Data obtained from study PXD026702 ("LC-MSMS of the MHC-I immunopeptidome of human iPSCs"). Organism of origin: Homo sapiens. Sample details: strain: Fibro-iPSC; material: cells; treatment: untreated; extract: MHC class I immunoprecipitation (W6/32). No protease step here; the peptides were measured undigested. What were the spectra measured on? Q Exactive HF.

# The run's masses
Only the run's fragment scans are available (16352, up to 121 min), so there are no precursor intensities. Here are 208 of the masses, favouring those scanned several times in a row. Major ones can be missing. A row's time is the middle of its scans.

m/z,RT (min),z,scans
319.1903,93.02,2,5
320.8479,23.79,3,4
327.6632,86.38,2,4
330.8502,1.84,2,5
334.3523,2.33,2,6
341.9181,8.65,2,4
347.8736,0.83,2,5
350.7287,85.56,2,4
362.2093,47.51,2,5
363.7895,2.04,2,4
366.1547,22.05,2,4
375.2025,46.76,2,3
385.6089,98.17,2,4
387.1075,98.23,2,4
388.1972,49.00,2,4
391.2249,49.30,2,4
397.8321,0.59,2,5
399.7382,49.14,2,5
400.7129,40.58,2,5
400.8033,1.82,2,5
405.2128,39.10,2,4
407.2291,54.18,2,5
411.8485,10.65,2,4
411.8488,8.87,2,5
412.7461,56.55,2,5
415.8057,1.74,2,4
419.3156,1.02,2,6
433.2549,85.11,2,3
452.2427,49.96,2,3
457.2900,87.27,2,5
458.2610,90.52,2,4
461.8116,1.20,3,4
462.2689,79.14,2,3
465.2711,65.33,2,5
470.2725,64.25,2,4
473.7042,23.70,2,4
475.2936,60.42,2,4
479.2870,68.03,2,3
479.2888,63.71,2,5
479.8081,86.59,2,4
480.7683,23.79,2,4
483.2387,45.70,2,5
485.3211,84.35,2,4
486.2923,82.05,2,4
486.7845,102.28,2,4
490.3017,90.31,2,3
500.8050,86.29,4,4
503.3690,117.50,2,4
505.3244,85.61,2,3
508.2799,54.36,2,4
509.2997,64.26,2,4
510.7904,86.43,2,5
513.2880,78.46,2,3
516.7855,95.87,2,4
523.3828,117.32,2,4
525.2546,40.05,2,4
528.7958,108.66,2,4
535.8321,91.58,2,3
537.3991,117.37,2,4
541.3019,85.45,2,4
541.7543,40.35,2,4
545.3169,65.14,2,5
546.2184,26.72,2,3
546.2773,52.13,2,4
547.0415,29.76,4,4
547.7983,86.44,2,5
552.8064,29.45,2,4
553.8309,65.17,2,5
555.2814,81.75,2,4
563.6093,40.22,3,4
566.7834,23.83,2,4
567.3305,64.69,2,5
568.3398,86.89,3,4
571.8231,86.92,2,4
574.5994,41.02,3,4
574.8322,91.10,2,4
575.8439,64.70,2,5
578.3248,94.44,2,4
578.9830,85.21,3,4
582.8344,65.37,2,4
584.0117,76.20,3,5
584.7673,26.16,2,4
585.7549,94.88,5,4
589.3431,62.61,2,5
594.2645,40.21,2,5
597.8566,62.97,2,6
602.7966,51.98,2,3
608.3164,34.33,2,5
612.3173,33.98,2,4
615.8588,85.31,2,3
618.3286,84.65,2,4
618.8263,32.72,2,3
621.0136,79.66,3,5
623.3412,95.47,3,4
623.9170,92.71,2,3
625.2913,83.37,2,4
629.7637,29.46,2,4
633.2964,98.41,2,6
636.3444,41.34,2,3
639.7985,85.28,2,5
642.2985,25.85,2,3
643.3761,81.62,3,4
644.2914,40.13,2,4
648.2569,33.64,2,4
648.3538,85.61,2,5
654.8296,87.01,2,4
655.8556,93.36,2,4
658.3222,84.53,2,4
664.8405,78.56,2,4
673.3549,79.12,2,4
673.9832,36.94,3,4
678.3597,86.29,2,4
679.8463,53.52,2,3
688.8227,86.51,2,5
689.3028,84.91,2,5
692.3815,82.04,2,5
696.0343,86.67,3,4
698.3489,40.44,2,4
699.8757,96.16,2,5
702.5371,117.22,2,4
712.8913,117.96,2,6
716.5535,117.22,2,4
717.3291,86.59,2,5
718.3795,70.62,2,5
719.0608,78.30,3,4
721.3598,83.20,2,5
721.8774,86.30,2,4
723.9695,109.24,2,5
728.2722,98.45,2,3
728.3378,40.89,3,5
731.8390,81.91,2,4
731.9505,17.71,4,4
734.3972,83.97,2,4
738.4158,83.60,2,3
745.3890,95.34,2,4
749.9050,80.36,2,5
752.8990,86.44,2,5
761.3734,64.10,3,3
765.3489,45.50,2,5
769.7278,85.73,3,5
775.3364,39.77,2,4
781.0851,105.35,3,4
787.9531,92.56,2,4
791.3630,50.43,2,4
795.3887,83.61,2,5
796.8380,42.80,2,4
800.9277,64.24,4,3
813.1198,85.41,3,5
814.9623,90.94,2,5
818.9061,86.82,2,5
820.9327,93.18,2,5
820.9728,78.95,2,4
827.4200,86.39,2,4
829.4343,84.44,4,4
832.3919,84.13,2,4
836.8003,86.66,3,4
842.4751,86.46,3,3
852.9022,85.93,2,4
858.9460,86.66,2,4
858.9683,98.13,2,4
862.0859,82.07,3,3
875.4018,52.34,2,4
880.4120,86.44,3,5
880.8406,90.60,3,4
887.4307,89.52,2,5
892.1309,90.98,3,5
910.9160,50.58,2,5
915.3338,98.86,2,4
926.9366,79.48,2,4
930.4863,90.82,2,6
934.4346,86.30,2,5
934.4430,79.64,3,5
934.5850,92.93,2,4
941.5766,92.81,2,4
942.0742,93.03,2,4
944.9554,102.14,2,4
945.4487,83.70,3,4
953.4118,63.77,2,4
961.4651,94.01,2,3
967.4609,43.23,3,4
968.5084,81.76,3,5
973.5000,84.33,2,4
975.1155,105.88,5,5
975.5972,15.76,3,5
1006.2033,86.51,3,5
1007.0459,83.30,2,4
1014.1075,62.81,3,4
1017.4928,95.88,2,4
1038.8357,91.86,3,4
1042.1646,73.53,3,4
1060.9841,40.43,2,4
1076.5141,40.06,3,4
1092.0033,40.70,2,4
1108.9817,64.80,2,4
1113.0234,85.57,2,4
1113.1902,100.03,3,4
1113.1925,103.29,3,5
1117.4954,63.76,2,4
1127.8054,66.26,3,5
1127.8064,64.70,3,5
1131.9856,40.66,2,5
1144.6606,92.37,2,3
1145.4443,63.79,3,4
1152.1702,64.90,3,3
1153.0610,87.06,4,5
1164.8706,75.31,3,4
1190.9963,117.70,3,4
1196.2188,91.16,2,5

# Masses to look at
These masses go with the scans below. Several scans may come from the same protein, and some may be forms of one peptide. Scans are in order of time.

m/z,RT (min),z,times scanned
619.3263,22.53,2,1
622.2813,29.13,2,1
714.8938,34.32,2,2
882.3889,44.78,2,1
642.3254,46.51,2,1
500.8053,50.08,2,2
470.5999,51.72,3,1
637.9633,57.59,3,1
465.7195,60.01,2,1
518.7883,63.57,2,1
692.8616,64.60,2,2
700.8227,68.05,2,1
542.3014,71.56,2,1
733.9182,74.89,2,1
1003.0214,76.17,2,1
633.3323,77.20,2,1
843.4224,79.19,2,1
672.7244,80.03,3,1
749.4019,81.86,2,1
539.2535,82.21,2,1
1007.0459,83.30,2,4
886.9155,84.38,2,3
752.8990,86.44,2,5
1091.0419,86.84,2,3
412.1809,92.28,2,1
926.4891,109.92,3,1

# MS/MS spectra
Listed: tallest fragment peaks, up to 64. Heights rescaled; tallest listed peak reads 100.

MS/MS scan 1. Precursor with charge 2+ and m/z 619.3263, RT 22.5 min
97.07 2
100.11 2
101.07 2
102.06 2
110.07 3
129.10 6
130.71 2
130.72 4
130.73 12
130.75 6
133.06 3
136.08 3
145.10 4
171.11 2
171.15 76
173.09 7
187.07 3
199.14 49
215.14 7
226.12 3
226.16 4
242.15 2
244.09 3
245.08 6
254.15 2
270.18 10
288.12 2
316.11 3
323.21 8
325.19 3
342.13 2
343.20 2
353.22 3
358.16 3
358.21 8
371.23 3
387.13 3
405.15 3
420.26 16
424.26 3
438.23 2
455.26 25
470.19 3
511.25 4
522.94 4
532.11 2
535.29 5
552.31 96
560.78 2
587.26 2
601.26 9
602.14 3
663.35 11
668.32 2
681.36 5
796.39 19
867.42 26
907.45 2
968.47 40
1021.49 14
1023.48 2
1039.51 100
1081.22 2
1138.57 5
Marked peaks: 133.06 = y1 +N; 358.21 = y3 +PK; 455.26 = y4 +P; 552.31 = y5 +P; 681.36 = y6 +E; 796.39 = y7 +D; 867.42 = y8 +A; 968.47 = y9 +T; 1039.51 = y10 +A; 1138.57 = y11 +V; 199.14 = b2 +VV; 270.18 = b3 +A; 371.23 = b4 +T; 438.23 = y4-NH3; 535.29 = y5-NH3; 663.35 = y6-H2O; 1021.49 = y10-H2O; 511.25 = y10-H2O^2+; 560.78 = y11-H2O^2+; 353.22 = b4-H2O; 424.26 = b5-H2O; 668.32 = b7-H2O; 171.15 = a2; 145.10 = int AT-CO; 171.11 = int VA; 173.09 = int AT; 187.07 = int AD; 226.16 = int PK; 245.08 = int DE; 288.12 = int TAD; 316.11 = int ADE; 323.21 = int PPK; 342.13 = int DEP; 343.20 = int VATA; 420.26 = int PPPK; 102.06 = Imm-E
ID: VVATADEPPPKN
ID confidence: very strong

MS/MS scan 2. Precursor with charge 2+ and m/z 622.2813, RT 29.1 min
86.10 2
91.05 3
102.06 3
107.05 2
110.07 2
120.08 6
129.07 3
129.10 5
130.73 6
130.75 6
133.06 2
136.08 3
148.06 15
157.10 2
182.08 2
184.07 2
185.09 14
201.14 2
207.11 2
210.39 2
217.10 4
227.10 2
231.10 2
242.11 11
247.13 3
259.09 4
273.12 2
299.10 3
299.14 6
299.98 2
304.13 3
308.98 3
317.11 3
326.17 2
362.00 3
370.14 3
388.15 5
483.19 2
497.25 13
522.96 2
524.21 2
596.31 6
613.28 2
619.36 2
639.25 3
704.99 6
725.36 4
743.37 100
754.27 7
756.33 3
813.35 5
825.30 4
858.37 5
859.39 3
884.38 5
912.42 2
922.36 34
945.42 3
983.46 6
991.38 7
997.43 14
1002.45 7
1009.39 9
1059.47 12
Marked peaks: 148.06 = y1 +E; 247.13 = y2 +V; 743.37 = y7; 945.42 = y9 +SD; 1002.45 = y10 +G; 1059.47 = y11 +G; 185.09 = b2 +(+42.01)-AA; 242.11 = b3 +G; 299.14 = b4 +G; 997.43 = b11; 725.36 = y7-H2O; 483.19 = b6-H2O; 157.10 = a2; 613.28 = precursor-H2O^2+; 129.07 = int AG; 273.12 = int AGGS; 317.11 = int GGSD; 497.25 = int PRAGD; 596.31 = int PRAGDV; 102.06 = Imm-E
ID: (+42.01)-AAGGSDPRAGDVE
ID confidence: very strong

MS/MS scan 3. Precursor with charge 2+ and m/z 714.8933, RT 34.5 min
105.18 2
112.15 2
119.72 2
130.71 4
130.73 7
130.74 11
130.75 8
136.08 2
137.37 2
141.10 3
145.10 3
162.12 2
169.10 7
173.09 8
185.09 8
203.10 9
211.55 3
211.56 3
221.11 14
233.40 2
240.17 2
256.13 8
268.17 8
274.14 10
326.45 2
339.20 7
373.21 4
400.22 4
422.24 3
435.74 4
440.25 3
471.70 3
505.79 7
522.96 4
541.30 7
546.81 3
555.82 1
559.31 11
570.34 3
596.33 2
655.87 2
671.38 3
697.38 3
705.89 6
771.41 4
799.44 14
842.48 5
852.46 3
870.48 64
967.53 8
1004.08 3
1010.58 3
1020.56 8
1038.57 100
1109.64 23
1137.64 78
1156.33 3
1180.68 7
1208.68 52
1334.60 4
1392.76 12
Marked peaks: 221.11 = y2 +TT; 559.31 = y6; 570.34 = b5; 671.38 = b6 +T; 799.44 = b7 +Q; 870.48 = b8 +A; 435.74 = b8^2+; 967.53 = b9 +P; 1038.57 = b10 +A; 1137.64 = b11 +V; 1208.68 = b12 +A; 203.10 = y2-H2O; 274.14 = y3-H2O; 373.21 = y4-H2O; 541.30 = y6-H2O; 169.10 = b2-H2O; 268.17 = b3-H2O; 852.46 = b8-H2O; 1020.56 = b10-H2O; 596.33 = b12-NH3^2+; 842.48 = a8; 1010.58 = a10; 1109.64 = a11; 1180.68 = a12; 705.89 = precursor-H2O^2+; 145.10 = int AT-CO; 173.09 = int AT; 339.20 = int APAV; 440.25 = int PAVAT
ID: VSVQRTQAPAVATT
ID confidence: very strong

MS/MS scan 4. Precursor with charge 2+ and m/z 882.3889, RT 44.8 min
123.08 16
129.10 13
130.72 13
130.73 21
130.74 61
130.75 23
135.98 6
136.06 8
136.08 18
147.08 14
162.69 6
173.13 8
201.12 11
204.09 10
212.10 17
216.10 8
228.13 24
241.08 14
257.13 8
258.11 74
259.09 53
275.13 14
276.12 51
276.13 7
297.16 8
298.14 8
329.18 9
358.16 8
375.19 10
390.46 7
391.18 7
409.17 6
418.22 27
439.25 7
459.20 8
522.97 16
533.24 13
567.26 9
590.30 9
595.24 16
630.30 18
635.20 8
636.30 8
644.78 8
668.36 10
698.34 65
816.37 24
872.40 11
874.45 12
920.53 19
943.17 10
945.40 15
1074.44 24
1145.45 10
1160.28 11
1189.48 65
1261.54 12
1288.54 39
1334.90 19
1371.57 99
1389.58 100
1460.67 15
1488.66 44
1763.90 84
Marked peaks: 276.12 = y2 +QE; 375.19 = y3 +V; 418.22 = b3 +RFN; 630.30 = b5 +PD; 816.37 = b7 +GE; 945.40 = b8 +E; 1074.44 = b9 +E; 1189.48 = b10 +D; 595.24 = b10^2+; 1288.54 = b11 +V; 644.78 = b11^2+; 1389.58 = b12 +T; 1488.66 = b13 +V; 258.11 = y2-H2O; 259.09 = y2-NH3; 358.16 = y3-NH3; 459.20 = y4-NH3; 1371.57 = b12-H2O; 1460.67 = a13; 173.13 = int VT-CO; 201.12 = int VT; 212.10 = int NP; 228.13 = int VQ; 329.18 = int TVQ
ID: RFNPDGEEEDVTVQE
ID confidence: very strong

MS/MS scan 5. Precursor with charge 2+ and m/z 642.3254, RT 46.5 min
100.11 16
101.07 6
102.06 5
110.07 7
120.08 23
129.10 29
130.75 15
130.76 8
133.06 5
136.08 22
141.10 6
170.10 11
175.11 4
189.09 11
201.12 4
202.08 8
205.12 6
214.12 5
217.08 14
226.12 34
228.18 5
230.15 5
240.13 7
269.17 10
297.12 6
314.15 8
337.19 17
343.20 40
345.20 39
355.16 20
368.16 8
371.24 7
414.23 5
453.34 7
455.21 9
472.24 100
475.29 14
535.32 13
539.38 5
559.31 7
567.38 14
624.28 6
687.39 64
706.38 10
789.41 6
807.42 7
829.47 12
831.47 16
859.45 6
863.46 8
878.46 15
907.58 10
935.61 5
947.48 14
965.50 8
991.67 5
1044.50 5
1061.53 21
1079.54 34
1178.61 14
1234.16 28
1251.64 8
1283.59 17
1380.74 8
Marked peaks: 205.12 = y2 +VS; 217.08 = b2 +SE; 559.31 = b5 +TKI; 706.38 = b6 +F; 807.42 = b7 +T; 878.46 = b8 +A; 965.50 = b9 +S; 1079.54 = b10 +N; 1178.61 = b11 +V; 789.41 = b7-H2O; 947.48 = b9-H2O; 1061.53 = b10-H2O; 189.09 = a2; 102.06 = Imm-E; 120.08 = Imm-F
ID: SETKIFTASNVS
ID confidence: very strong

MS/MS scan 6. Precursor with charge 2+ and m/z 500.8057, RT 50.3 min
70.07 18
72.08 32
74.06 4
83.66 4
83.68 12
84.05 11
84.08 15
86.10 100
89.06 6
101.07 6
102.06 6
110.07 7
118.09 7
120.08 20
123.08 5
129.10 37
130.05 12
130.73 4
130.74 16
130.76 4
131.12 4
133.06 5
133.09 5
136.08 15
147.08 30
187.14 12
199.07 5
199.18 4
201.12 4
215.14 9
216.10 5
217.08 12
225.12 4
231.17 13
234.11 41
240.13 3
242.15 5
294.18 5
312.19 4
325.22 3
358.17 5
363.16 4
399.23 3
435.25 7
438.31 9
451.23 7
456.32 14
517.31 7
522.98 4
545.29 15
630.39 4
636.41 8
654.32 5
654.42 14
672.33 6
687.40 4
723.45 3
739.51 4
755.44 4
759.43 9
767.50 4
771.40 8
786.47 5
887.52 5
Marked peaks: 147.08 = y1 +Q; 234.11 = y2 +S; 545.29 = y5 +PTI; 786.47 = y7 +KL; 887.52 = y8 +T; 215.14 = b2 +LT; 456.32 = b4 +KL; 654.42 = b6 +PT; 767.50 = b7 +I; 130.05 = y1-NH3; 216.10 = y2-H2O; 217.08 = y2-NH3; 325.22 = b3-H2O; 438.31 = b4-H2O; 636.41 = b6-H2O; 187.14 = a2; 739.51 = a7; 201.12 = int IS; 294.18 = int LPT-H2O; 312.19 = int LPT; 399.23 = int PTIS; 70.07 = Imm-P; 74.06 = Imm-T; 84.05 = Imm-Q-NH3; 84.08 = Imm-K-NH3; 86.10 = Imm-L/I; 101.07 = Imm-Q
ID: LTKLPTISQ
ID confidence: very strong

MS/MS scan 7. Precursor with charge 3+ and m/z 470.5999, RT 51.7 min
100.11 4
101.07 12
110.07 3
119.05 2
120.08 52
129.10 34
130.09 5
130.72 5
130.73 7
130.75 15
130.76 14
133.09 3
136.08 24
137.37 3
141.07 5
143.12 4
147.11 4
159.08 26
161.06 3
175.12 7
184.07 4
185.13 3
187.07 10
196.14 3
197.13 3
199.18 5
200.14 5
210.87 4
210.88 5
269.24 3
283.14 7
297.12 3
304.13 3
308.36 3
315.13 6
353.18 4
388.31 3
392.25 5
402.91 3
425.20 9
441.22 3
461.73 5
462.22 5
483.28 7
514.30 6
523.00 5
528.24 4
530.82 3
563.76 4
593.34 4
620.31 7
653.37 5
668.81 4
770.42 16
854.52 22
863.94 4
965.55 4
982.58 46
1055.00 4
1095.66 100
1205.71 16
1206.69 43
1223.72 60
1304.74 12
Marked peaks: 175.12 = y1 +R; 514.30 = y4 +PIE; 392.25 = y6^2+ +LR; 854.52 = y7 +A; 982.58 = y8 +Q; 1095.66 = y9 +L; 1223.72 = y10 +Q; 187.07 = b2 +DA; 315.13 = b3 +Q; 653.37 = y5-NH3; 965.55 = y8-NH3; 483.28 = y8-NH3^2+; 1205.71 = y10-H2O; 1206.69 = y10-NH3; 297.12 = b3-H2O; 159.08 = a2; 185.13 = int AL; 101.07 = Imm-Q
ID: DAQLQALRPIER
ID confidence: very strong

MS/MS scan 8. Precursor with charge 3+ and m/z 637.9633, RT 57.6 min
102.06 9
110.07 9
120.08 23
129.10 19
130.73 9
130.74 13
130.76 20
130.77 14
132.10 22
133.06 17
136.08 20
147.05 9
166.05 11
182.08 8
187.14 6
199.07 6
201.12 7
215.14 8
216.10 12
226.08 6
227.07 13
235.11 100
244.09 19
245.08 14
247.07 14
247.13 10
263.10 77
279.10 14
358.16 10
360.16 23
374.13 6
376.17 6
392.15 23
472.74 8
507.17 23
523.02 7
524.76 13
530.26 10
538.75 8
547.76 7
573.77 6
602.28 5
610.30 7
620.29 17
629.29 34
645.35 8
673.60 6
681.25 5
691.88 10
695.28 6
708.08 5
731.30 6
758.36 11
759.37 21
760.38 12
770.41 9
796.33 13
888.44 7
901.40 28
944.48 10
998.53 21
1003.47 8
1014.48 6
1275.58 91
Marked peaks: 645.35 = y5; 760.38 = y6 +D; 888.44 = y7 +Q; 1003.47 = y8 +D; 695.28 = b5; 796.33 = b6 +T; 102.06 = Imm-E; 136.08 = Imm-Y
ID: YERMDTIDQDDELIR
ID confidence: strong

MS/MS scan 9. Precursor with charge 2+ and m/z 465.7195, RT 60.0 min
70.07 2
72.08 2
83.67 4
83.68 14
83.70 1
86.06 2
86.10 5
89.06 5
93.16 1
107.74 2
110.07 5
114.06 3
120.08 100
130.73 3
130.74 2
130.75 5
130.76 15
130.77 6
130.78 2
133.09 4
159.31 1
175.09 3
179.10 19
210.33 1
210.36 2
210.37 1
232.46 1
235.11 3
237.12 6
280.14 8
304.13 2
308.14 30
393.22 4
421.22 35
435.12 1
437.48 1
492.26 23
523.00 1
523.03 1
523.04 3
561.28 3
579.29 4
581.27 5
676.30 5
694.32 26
Marked peaks: 237.12 = y2 +FA; 114.06 = b1 +(+42.01)-A; 308.14 = b3 +GH; 421.22 = b4 +L; 492.26 = b5 +A; 579.29 = b6 +S; 694.32 = b7 +D; 561.28 = b6-H2O; 676.30 = b7-H2O; 86.06 = a1; 280.14 = a3; 393.22 = a4; 86.10 = Imm-L/I; 110.07 = Imm-H; 120.08 = Imm-F
ID: (+42.01)-AGHLASDFA
ID confidence: very strong

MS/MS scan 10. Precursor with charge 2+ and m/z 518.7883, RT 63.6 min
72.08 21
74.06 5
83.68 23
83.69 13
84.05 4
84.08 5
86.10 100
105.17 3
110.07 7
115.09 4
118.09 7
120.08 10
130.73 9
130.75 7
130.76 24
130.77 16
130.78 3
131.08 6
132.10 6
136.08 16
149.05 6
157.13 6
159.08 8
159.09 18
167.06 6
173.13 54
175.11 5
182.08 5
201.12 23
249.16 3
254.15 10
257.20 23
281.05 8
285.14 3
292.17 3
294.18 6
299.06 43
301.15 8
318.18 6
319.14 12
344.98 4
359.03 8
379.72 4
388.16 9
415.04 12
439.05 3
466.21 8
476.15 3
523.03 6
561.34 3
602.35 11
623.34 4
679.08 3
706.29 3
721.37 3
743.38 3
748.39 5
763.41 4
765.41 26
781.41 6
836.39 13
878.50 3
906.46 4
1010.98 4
Marked peaks: 132.10 = y1 +L; 602.35 = y5; 765.41 = y6 +Y; 878.50 = y7 +I; 159.08 = b2 +AS; 748.39 = y6-NH3; 254.15 = b3-H2O; 131.08 = a2; 84.08 = Imm-K-NH3; 86.10 = Imm-L/I; 136.08 = Imm-Y
ID: ASIYKLDNL
ID confidence: very strong

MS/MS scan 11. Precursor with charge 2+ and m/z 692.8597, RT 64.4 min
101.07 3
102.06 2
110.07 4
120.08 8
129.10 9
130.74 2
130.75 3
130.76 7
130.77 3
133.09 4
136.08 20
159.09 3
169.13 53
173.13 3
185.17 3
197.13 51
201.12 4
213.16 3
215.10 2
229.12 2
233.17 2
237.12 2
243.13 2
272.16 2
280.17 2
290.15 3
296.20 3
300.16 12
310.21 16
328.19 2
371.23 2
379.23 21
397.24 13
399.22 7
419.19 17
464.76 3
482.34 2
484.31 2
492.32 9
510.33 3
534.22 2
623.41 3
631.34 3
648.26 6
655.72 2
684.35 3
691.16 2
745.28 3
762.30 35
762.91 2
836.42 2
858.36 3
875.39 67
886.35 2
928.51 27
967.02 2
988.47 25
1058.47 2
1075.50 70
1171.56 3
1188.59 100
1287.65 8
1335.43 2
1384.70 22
Marked peaks: 290.15 = y2 +RD; 419.19 = y3 +E; 534.22 = y4 +D; 648.26 = y5 +N; 762.30 = y6 +N; 875.39 = y7 +L; 988.47 = y8 +I; 1075.50 = y9 +S; 1188.59 = y10 +L; 1287.65 = y11 +V; 197.13 = b2 +PV; 310.21 = b3 +L; 397.24 = b4 +S; 510.33 = b5 +I; 623.41 = b6 +L; 745.28 = y6-NH3; 858.36 = y7-NH3; 1058.47 = y9-NH3; 1171.56 = y10-NH3; 379.23 = b4-H2O; 492.32 = b5-H2O; 169.13 = a2; 482.34 = a5; 1384.70 = precursor; 173.13 = int LS-CO; 185.17 = int VL-CO; 201.12 = int LS; 213.16 = int VL; 102.06 = Imm-E
ID: PVLSILNNDERD
ID confidence: very strong

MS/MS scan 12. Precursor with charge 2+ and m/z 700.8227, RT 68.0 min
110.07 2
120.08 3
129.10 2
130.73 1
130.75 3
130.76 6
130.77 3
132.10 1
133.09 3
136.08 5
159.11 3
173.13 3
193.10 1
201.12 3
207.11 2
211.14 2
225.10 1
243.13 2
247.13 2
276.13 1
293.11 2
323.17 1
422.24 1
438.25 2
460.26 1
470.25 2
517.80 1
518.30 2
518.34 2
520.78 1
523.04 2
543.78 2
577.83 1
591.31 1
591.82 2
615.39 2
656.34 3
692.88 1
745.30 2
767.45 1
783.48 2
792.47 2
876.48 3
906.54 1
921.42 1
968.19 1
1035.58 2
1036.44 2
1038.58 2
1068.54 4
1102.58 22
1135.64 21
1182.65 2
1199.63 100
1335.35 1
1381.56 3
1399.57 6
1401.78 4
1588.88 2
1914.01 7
Marked peaks: 132.10 = y1 +L; 247.13 = y2 +D; 745.30 = y6; 656.34 = b6; 207.11 = a2; 136.08 = Imm-Y
ID: AYPPQVYGYDDL
ID confidence: strong

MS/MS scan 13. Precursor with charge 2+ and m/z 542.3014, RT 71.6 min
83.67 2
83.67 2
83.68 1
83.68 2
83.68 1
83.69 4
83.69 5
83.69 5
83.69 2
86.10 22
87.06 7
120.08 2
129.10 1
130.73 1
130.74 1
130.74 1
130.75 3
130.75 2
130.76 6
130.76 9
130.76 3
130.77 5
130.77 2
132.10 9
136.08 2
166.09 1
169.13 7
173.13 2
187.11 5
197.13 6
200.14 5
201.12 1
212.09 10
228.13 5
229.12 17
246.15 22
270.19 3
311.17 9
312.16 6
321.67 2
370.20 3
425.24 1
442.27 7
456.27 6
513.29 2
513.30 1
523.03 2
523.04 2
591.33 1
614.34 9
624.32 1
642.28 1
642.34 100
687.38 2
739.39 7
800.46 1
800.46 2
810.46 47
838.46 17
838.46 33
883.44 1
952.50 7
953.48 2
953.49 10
Marked peaks: 132.10 = y1 +L; 246.15 = y2 +N; 442.27 = y4 +PV; 270.19 = b2 +RL; 456.27 = b3 +W; 513.29 = b4 +G; 642.34 = b5 +E; 321.67 = b5^2+; 739.39 = b6 +P; 370.20 = b6^2+; 838.46 = b7 +V; 952.50 = b8 +N; 228.13 = y2-H2O; 229.12 = y2-NH3; 425.24 = y4-NH3; 624.32 = b5-H2O; 614.34 = a5; 810.46 = a7; 169.13 = int PV-CO; 197.13 = int PV; 311.17 = int PVN; 86.10 = Imm-L/I; 87.06 = Imm-N
ID: RLWGEPVNL
ID confidence: very strong

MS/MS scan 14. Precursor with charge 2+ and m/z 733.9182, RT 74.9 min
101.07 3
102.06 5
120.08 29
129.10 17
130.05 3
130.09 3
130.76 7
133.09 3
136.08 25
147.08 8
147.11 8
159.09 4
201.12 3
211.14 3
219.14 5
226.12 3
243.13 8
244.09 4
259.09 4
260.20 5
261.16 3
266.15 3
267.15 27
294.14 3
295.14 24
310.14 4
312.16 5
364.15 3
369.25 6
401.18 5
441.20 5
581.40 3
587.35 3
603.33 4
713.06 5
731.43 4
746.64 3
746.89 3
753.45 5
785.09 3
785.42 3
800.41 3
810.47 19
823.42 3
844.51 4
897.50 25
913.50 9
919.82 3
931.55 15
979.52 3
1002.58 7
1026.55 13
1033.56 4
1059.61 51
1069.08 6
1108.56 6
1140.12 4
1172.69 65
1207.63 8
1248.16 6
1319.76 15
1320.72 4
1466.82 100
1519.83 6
Marked peaks: 147.11 = y1 +K; 260.20 = y2 +L; 603.33 = y5 +DEV; 731.43 = y6 +K; 844.51 = y7 +L; 931.55 = y8 +S; 1002.58 = y9 +A; 1059.61 = y10 +G; 1172.69 = y11 +L; 1319.76 = y12 +F; 295.14 = b2 +FF; 979.52 = b9; 1108.56 = b10 +E; 1207.63 = b11 +V; 1320.72 = b12 +L; 129.10 = y1-H2O; 130.09 = y1-NH3; 267.15 = a2; 1466.82 = precursor; 201.12 = int SL; 261.16 = int FL; 102.06 = Imm-E; 120.08 = Imm-F
ID: FFLGASLKDEVLK
ID confidence: very strong

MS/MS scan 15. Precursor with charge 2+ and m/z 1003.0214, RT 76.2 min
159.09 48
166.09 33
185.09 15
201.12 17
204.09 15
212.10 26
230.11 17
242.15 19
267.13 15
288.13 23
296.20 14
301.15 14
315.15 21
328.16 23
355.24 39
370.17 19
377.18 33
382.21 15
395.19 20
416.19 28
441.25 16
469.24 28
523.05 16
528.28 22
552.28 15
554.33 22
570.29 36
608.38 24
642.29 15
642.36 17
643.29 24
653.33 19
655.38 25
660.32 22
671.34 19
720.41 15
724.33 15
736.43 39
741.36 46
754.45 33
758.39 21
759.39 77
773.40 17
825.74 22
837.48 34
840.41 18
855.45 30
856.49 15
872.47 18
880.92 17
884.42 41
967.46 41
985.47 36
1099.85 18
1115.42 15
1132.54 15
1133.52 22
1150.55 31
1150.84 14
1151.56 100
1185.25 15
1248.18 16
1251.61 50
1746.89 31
Marked peaks: 166.09 = y1 +F; 267.13 = y2 +T; 395.19 = y3 +Q; 1150.55 = y10; 1251.61 = y11 +T; 355.24 = b3 +LIQ; 554.33 = b5 +AQ; 655.38 = b6 +T; 754.45 = b7 +V; 377.18 = y3-H2O; 1132.54 = y10-H2O; 1133.52 = y10-NH3; 736.43 = b7-H2O; 837.48 = b8-H2O; 301.15 = int AQT; 328.16 = int QAQ; 370.17 = int PSGQ; 416.19 = int TWQ; 441.25 = int IQAQ; 469.24 = int PSGQV; 570.29 = int PSGQVT; 159.09 = Imm-W
ID: LIQAQTVTPSGQVTWQTF
ID confidence: strong

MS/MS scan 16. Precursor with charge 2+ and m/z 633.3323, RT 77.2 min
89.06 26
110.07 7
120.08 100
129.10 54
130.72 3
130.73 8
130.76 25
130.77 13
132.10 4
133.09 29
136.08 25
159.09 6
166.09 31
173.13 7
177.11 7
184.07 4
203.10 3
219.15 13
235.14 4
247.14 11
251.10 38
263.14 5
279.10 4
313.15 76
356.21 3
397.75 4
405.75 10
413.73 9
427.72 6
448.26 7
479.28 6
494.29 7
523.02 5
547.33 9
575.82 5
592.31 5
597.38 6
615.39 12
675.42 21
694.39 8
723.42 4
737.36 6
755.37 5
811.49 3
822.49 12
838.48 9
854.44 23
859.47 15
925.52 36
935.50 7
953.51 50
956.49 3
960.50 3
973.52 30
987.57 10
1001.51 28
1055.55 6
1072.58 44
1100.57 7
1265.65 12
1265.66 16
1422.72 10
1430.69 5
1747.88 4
Marked peaks: 166.09 = y1 +F; 313.15 = y2 +F; 859.47 = y7; 987.57 = y8 +K; 494.29 = y8^2+; 575.82 = y9^2+ +Y; 279.10 = b2 +DY; 592.31 = b5 +KGK; 755.37 = b6 +Y; 854.44 = b7 +V; 427.72 = b7^2+; 953.51 = b8 +V; 737.36 = b6-H2O; 935.50 = b8-H2O; 251.10 = a2; 925.52 = a8; 1265.66 = precursor; 219.15 = int VF-CO; 235.14 = int YV-CO; 247.14 = int VF; 263.14 = int YV; 448.26 = int GKYV; 120.08 = Imm-F; 136.08 = Imm-Y
ID: DYKGKYVVFF
ID confidence: very strong

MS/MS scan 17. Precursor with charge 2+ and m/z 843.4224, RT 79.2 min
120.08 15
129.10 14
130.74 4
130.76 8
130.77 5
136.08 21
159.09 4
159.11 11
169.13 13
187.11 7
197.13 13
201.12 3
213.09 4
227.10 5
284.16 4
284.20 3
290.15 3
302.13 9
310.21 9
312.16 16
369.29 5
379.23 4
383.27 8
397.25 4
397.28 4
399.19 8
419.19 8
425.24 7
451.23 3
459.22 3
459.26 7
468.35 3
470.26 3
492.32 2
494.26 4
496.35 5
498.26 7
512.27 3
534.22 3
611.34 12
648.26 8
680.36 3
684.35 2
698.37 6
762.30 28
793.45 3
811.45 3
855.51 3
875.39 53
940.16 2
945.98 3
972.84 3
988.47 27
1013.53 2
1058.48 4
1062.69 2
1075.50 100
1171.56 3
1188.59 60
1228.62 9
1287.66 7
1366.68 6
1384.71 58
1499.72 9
Compared with scan 11, this peptide measures about 301.13 Da heavier. Recurring here: that scan's y4, y5, y6, y7, y8, y9, y10 and y11. Shifted by that mass: scan 11's b2 to 498.26 (b5 here), b3 to 611.34 (b6 here), b4 to 698.37 (b7 here), b5 to 811.45 (b8 here).
Marked peaks: 290.15 = y2 +RD; 419.19 = y3 +E; 534.22 = y4 +D; 648.26 = y5 +N; 762.30 = y6 +N; 875.39 = y7 +L; 988.47 = y8 +I; 1075.50 = y9 +S; 1188.59 = y10 +L; 1287.66 = y11 +V; 1384.71 = y12 +P; 1499.72 = y13 +D; 187.11 = b2 +SV; 302.13 = b3 +D; 399.19 = b4 +P; 498.26 = b5 +V; 611.34 = b6 +L; 698.37 = b7 +S; 811.45 = b8 +I; 1058.48 = y9-NH3; 1171.56 = y10-NH3; 684.35 = y12-NH3^2+; 680.36 = b7-H2O; 793.45 = b8-H2O; 159.11 = a2; 470.26 = a5; 169.13 = int PV-CO; 197.13 = int PV; 201.12 = int LS; 213.09 = int DP; 310.21 = int PVL; 312.16 = int VDP; 397.25 = int PVLS; 425.24 = int DPVL
ID: SVDPVLSILNNDERD
ID confidence: very strong

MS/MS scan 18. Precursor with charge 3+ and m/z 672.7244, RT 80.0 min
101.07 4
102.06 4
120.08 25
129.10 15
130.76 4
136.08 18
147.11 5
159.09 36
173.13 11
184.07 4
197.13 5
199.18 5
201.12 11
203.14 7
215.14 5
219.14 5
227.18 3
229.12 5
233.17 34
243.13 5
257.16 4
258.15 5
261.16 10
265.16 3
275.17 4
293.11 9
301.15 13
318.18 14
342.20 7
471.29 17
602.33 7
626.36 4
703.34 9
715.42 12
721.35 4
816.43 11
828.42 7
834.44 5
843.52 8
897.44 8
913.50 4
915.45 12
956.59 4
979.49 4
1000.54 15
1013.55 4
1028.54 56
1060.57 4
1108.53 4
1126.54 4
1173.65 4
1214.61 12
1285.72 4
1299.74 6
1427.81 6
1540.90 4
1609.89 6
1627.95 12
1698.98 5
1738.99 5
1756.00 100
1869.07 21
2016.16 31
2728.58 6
Marked peaks: 147.11 = y1 +K; 275.17 = y2 +Q; 471.29 = y4 +PV; 602.33 = y5 +M; 715.42 = y6 +I; 843.52 = y7 +K; 956.59 = y8 +L; 1299.74 = y11 +DEV; 1540.90 = y13 +LK; 1627.95 = y14 +S; 1698.98 = y15 +A; 1756.00 = y16 +G; 1869.07 = y17 +L; 261.16 = b2 +FL; 318.18 = b3 +G; 1060.57 = b10; 1173.65 = b11 +L; 129.10 = y1-H2O; 257.16 = y2-H2O; 258.15 = y2-NH3; 1738.99 = y16-NH3; 233.17 = a2; 2016.16 = precursor; 173.13 = int SL-CO; 197.13 = int PV; 201.12 = int SL; 229.12 = int EV; 342.20 = int EVL; 101.07 = Imm-Q; 102.06 = Imm-E; 120.08 = Imm-F
ID: FLGASLKDEVLKIMPVQK
ID confidence: very strong

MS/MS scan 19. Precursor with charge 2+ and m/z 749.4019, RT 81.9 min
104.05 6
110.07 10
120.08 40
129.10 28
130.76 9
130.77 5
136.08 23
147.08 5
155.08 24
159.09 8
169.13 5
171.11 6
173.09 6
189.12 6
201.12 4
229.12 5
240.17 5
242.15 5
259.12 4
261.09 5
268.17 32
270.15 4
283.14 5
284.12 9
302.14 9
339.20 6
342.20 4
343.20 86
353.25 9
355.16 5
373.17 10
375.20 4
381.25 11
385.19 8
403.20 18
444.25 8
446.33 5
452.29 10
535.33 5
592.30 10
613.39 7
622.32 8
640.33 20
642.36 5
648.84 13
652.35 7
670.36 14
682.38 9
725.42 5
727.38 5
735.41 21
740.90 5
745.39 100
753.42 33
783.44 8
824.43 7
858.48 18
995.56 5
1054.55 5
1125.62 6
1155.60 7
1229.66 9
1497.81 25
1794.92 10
Marked peaks: 189.12 = y2 +LG; 343.20 = y4 +PG; 444.25 = y5 +T; 745.39 = y8 +PGF; 858.48 = y9 +I; 1125.62 = y12 +PGL; 173.09 = b2 +AT; 302.14 = b3 +E; 373.17 = b4 +A; 640.33 = b7 +PGL; 753.42 = b8 +I; 1054.55 = b11 +PGF; 1155.60 = b12 +T; 171.11 = y2-H2O; 727.38 = y8-H2O; 155.08 = b2-H2O; 284.12 = b3-H2O; 355.16 = b4-H2O; 622.32 = b7-H2O; 735.41 = b8-H2O; 725.42 = a8; 740.90 = precursor-NH3^2+; 268.17 = int PGL; 339.20 = int APGL; 381.25 = int PGLI; 403.20 = int PGFT; 535.33 = int PGLIPG; 120.08 = Imm-F
ID: ATEAPGLIPGFTPGLG
ID confidence: very strong

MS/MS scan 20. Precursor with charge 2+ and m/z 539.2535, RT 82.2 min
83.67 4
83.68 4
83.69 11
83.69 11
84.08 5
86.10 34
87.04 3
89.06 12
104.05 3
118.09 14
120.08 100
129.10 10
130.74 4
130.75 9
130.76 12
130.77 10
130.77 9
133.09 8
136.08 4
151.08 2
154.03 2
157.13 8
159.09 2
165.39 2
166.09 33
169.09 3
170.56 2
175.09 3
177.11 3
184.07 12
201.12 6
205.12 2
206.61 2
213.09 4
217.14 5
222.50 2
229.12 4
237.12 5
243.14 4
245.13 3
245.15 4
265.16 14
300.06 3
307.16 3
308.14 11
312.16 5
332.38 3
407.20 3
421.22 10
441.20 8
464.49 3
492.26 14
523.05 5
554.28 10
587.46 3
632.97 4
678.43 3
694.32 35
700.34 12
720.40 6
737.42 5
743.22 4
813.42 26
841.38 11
Compared with scan 9, the neutral mass is about 147.07 Da heavier. Shared peaks include scan 9's b3, b4, b5 and b7.
Marked peaks: 166.09 = y1 +F; 237.12 = y2 +A; 308.14 = b3 +(+42.01)-AGH; 421.22 = b4 +L; 492.26 = b5 +A; 694.32 = b7 +SD; 841.38 = b8 +F; 86.10 = Imm-L/I; 120.08 = Imm-F
ID: (+42.01)-AGHLASDFAF
ID confidence: very strong

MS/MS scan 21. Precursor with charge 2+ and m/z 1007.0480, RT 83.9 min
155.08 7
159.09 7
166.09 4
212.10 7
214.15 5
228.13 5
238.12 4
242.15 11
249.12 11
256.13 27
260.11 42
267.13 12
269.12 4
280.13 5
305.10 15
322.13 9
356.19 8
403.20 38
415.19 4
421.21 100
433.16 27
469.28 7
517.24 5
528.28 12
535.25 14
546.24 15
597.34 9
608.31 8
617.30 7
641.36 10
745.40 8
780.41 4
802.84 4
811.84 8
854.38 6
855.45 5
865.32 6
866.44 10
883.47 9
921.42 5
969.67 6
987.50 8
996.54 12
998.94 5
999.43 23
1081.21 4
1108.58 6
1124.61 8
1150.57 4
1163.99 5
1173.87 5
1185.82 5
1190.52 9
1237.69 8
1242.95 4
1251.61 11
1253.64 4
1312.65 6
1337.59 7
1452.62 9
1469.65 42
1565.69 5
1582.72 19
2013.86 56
Marked peaks: 166.09 = y1 +F; 267.13 = y2 +T; 421.21 = y4 +PG; 535.25 = y5 +N; 528.28 = b5; 641.36 = b6 +L; 883.47 = b8 +QN; 996.54 = b9 +L; 1124.61 = b10 +Q; 1237.69 = b11 +L; 249.12 = y2-H2O; 403.20 = y4-H2O; 517.24 = y5-H2O; 866.44 = b8-NH3; 238.12 = int PGT-H2O; 256.13 = int PGT; 269.12 = int NPG; 356.19 = int LQN; 415.19 = int SQQA; 469.28 = int LQNL
ID: ISQQALQNLQLQLNPGTF
ID confidence: strong

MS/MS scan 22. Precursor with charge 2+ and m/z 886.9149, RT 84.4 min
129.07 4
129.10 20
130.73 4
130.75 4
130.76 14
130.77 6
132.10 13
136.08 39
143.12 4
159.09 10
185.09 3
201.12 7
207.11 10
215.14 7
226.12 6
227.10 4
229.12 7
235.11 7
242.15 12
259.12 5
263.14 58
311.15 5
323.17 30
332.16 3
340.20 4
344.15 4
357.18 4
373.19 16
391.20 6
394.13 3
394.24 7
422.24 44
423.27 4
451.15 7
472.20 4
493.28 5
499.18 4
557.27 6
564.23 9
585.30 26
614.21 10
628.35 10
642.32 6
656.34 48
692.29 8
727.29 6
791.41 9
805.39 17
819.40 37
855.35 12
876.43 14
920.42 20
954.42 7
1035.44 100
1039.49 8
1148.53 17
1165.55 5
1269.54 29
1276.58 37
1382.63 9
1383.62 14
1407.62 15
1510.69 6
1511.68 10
Marked peaks: 132.10 = y1 +L; 263.14 = y2 +M; 391.20 = y3 +Q; 954.42 = y8; 235.11 = b2 +AY; 332.16 = b3 +P; 557.27 = b5 +PQ; 656.34 = b6 +V; 819.40 = b7 +Y; 876.43 = b8 +G; 1039.49 = b9 +Y; 1269.54 = b11 +DD; 1382.63 = b12 +L; 1510.69 = b13 +Q; 373.19 = y3-H2O; 207.11 = a2; 628.35 = a6; 791.41 = a7; 323.17 = int PPQ; 344.15 = int DDL; 357.18 = int DLQ; 394.13 = int YDD; 422.24 = int PPQV; 451.15 = int GYDD; 472.20 = int DDLQ; 499.18 = int YGYD; 585.30 = int PPQVY; 642.32 = int PPQVYG; 136.08 = Imm-Y; 1383.62 = b12 iso1; 1511.68 = b13 iso1
ID: AYPPQVYGYDDLQML
ID confidence: very strong

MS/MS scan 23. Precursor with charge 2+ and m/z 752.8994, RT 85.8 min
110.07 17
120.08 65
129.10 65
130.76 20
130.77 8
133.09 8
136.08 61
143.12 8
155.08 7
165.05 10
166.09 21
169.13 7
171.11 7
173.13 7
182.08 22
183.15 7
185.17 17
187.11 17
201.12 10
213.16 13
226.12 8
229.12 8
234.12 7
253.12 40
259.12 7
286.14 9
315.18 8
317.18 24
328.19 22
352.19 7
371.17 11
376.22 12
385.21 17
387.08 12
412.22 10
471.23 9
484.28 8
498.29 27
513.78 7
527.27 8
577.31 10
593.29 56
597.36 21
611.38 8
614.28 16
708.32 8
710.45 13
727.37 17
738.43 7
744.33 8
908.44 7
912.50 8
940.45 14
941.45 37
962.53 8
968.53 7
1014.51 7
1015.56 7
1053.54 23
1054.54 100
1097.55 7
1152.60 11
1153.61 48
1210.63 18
Marked peaks: 182.08 = y1 +Y; 352.19 = y3 +GL; 593.29 = y6 +PGS; 708.32 = y7 +D; 908.44 = y9 +LS; 213.16 = b2 +LV; 328.19 = b3 +D; 498.29 = b5 +LG; 597.36 = b6 +V; 710.45 = b7 +L; 912.50 = b9 +SD; 1153.61 = b12 +PGS; 1210.63 = b13 +G; 185.17 = a2; 286.14 = int DLG; 385.21 = int VDLG; 412.22 = int PGSGL; 136.08 = Imm-Y
ID: LVDLGVLSDPGSGLY
ID confidence: very strong

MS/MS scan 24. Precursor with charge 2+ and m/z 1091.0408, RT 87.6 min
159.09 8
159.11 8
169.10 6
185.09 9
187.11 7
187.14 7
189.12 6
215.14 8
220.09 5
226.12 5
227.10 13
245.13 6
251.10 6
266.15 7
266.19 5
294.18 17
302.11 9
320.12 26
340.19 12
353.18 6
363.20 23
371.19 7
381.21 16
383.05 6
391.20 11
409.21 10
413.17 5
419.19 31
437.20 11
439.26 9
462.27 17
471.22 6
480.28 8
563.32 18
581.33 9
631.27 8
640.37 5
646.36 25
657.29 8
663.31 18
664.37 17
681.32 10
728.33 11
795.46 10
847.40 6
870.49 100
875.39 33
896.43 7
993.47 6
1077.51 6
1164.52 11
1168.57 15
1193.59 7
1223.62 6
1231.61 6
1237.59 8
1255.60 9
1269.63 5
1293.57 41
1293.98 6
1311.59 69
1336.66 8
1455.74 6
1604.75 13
Marked peaks: 189.12 = y2 +LG; 870.49 = y9; 251.10 = b2 +YS; 437.20 = b4 +SV; 681.32 = b6 +PF; 1164.52 = b11; 1311.59 = b12 +F; 1604.75 = b15 +PPV; 320.12 = b3-H2O; 419.19 = b4-H2O; 663.31 = b6-H2O; 1293.57 = b12-H2O; 409.21 = a4; 159.11 = int SV-CO; 169.10 = int SV-H2O; 187.11 = int SV; 187.14 = int TL-CO; 215.14 = int TL; 227.10 = int PE; 245.13 = int PF; 294.18 = int PPV; 371.19 = int SSVP; 381.21 = int PPVS; 413.17 = int PEGE; 471.22 = int PFPE; 480.28 = int PPVSV; 581.33 = int PPVSVT; 631.27 = int PEGEAF; 657.29 = int PFPEGE
ID: YSSVPFPEGEAFPPVSVTTLG
ID confidence: strong

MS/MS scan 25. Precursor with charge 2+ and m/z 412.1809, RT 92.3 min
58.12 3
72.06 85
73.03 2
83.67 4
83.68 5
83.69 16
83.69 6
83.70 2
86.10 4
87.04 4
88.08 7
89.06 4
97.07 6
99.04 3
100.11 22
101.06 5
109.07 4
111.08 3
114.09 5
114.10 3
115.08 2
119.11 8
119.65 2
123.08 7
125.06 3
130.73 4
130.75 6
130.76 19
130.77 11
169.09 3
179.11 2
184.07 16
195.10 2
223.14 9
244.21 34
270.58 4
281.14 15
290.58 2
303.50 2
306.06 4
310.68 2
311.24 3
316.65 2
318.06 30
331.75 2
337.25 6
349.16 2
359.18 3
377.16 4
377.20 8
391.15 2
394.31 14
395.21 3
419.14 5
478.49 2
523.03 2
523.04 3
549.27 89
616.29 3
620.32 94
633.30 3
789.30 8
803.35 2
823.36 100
Marked peaks: no assignments
ID: not identified

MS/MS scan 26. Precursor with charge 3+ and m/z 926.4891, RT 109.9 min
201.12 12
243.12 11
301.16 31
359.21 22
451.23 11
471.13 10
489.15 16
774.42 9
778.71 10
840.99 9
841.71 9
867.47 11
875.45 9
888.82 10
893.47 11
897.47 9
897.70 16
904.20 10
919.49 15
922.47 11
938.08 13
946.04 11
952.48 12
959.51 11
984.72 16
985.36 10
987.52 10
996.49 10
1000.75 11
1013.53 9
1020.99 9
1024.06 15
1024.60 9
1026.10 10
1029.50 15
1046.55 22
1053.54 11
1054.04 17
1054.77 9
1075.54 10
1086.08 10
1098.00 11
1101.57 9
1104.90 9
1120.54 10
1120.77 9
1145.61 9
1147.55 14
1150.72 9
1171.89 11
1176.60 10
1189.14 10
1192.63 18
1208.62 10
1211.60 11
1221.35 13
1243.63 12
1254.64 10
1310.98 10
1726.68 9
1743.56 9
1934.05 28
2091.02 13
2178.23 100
Marked peaks: no assignments
ID: unassigned

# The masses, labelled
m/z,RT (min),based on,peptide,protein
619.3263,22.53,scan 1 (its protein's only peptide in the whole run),VVATADEPPPKN,TRIM71 (rests on one peptide)
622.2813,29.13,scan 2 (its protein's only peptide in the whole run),(+42.01)-AAGGSDPRAGDVE,POLR2D (rests on one peptide)
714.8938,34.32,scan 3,VSVQRTQAPAVATT,RPS2
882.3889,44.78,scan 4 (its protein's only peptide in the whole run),RFNPDGEEEDVTVQE,CEP170 (rests on one peptide)
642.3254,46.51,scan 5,SETKIFTASNVS,UBAP2L
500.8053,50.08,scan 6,LTKLPTISQ,TOMM20
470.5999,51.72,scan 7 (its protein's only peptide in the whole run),DAQLQALRPIER,ADGRL1 (rests on one peptide)
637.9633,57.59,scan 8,YERMDTIDQDDELIR,USP9X
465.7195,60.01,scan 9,(+42.01)-AGHLASDFA,POU5F1 (or a close relative)
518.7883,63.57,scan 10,ASIYKLDNL,TKT
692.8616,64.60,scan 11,PVLSILNNDERD,MCMBP
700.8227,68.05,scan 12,AYPPQVYGYDDL,UBAP2L
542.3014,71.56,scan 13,RLWGEPVNL,USP9X (or a close relative)
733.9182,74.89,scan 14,FFLGASLKDEVLK,RPS2
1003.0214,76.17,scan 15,LIQAQTVTPSGQVTWQTF,SP3
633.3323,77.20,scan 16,DYKGKYVVFF,PRDX1
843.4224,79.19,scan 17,SVDPVLSILNNDERD,MCMBP
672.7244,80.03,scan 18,FLGASLKDEVLKIMPVQK,RPS2
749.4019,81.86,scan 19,ATEAPGLIPGFTPGLG,UBQLN1
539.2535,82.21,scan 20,(+42.01)-AGHLASDFAF,POU5F1 (or a close relative)
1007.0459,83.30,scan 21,ISQQALQNLQLQLNPGTF,SP3
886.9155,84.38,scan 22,AYPPQVYGYDDLQML,UBAP2L
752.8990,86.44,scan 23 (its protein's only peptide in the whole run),LVDLGVLSDPGSGLY,DEXI (rests on one peptide)
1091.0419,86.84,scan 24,YSSVPFPEGEAFPPVSVTTLG,POU5F1
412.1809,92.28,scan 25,unlabelled,-
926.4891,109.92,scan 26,unlabelled,-

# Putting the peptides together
- Scans 3, 14 and 18: 3 peptides of Small ribosomal subunit protein uS5 (RPS2, P15880). These scans cover residues 96-114 and 280-293 of its 293 residues.
- Scans 5, 12 and 22: 3 peptides of Ubiquitin-associated protein 2-like (UBAP2L, Q14157). These scans cover residues 254-265 and 812-826 of its 1087 residues.
- Scans 8 and 13: 2 peptides of Ubiquitin carboxyl-terminal hydrolase 9X (USP9X, Q93008). These scans cover residues 1672-1680 and 1953-1967 of its 2554 residues. 1 of the peptides could also come from a close relative.
- Scans 9, 20 and 24: 3 peptides of POU domain, class 5, transcription factor 1 (POU5F1, Q01860). These scans cover residues 2-11 and 334-354 of its 360 residues. 2 of the peptides could also come from a close relative.
- Scans 11 and 17: 2 peptides of Mini-chromosome maintenance complex-binding protein (MCMBP, Q9BTE3). These scans cover residues 263-277 of its 642 residues.
- Scans 15 and 21: 2 peptides of Transcription factor Sp3 (SP3, Q02447). These scans cover residues 431-466 of its 781 residues.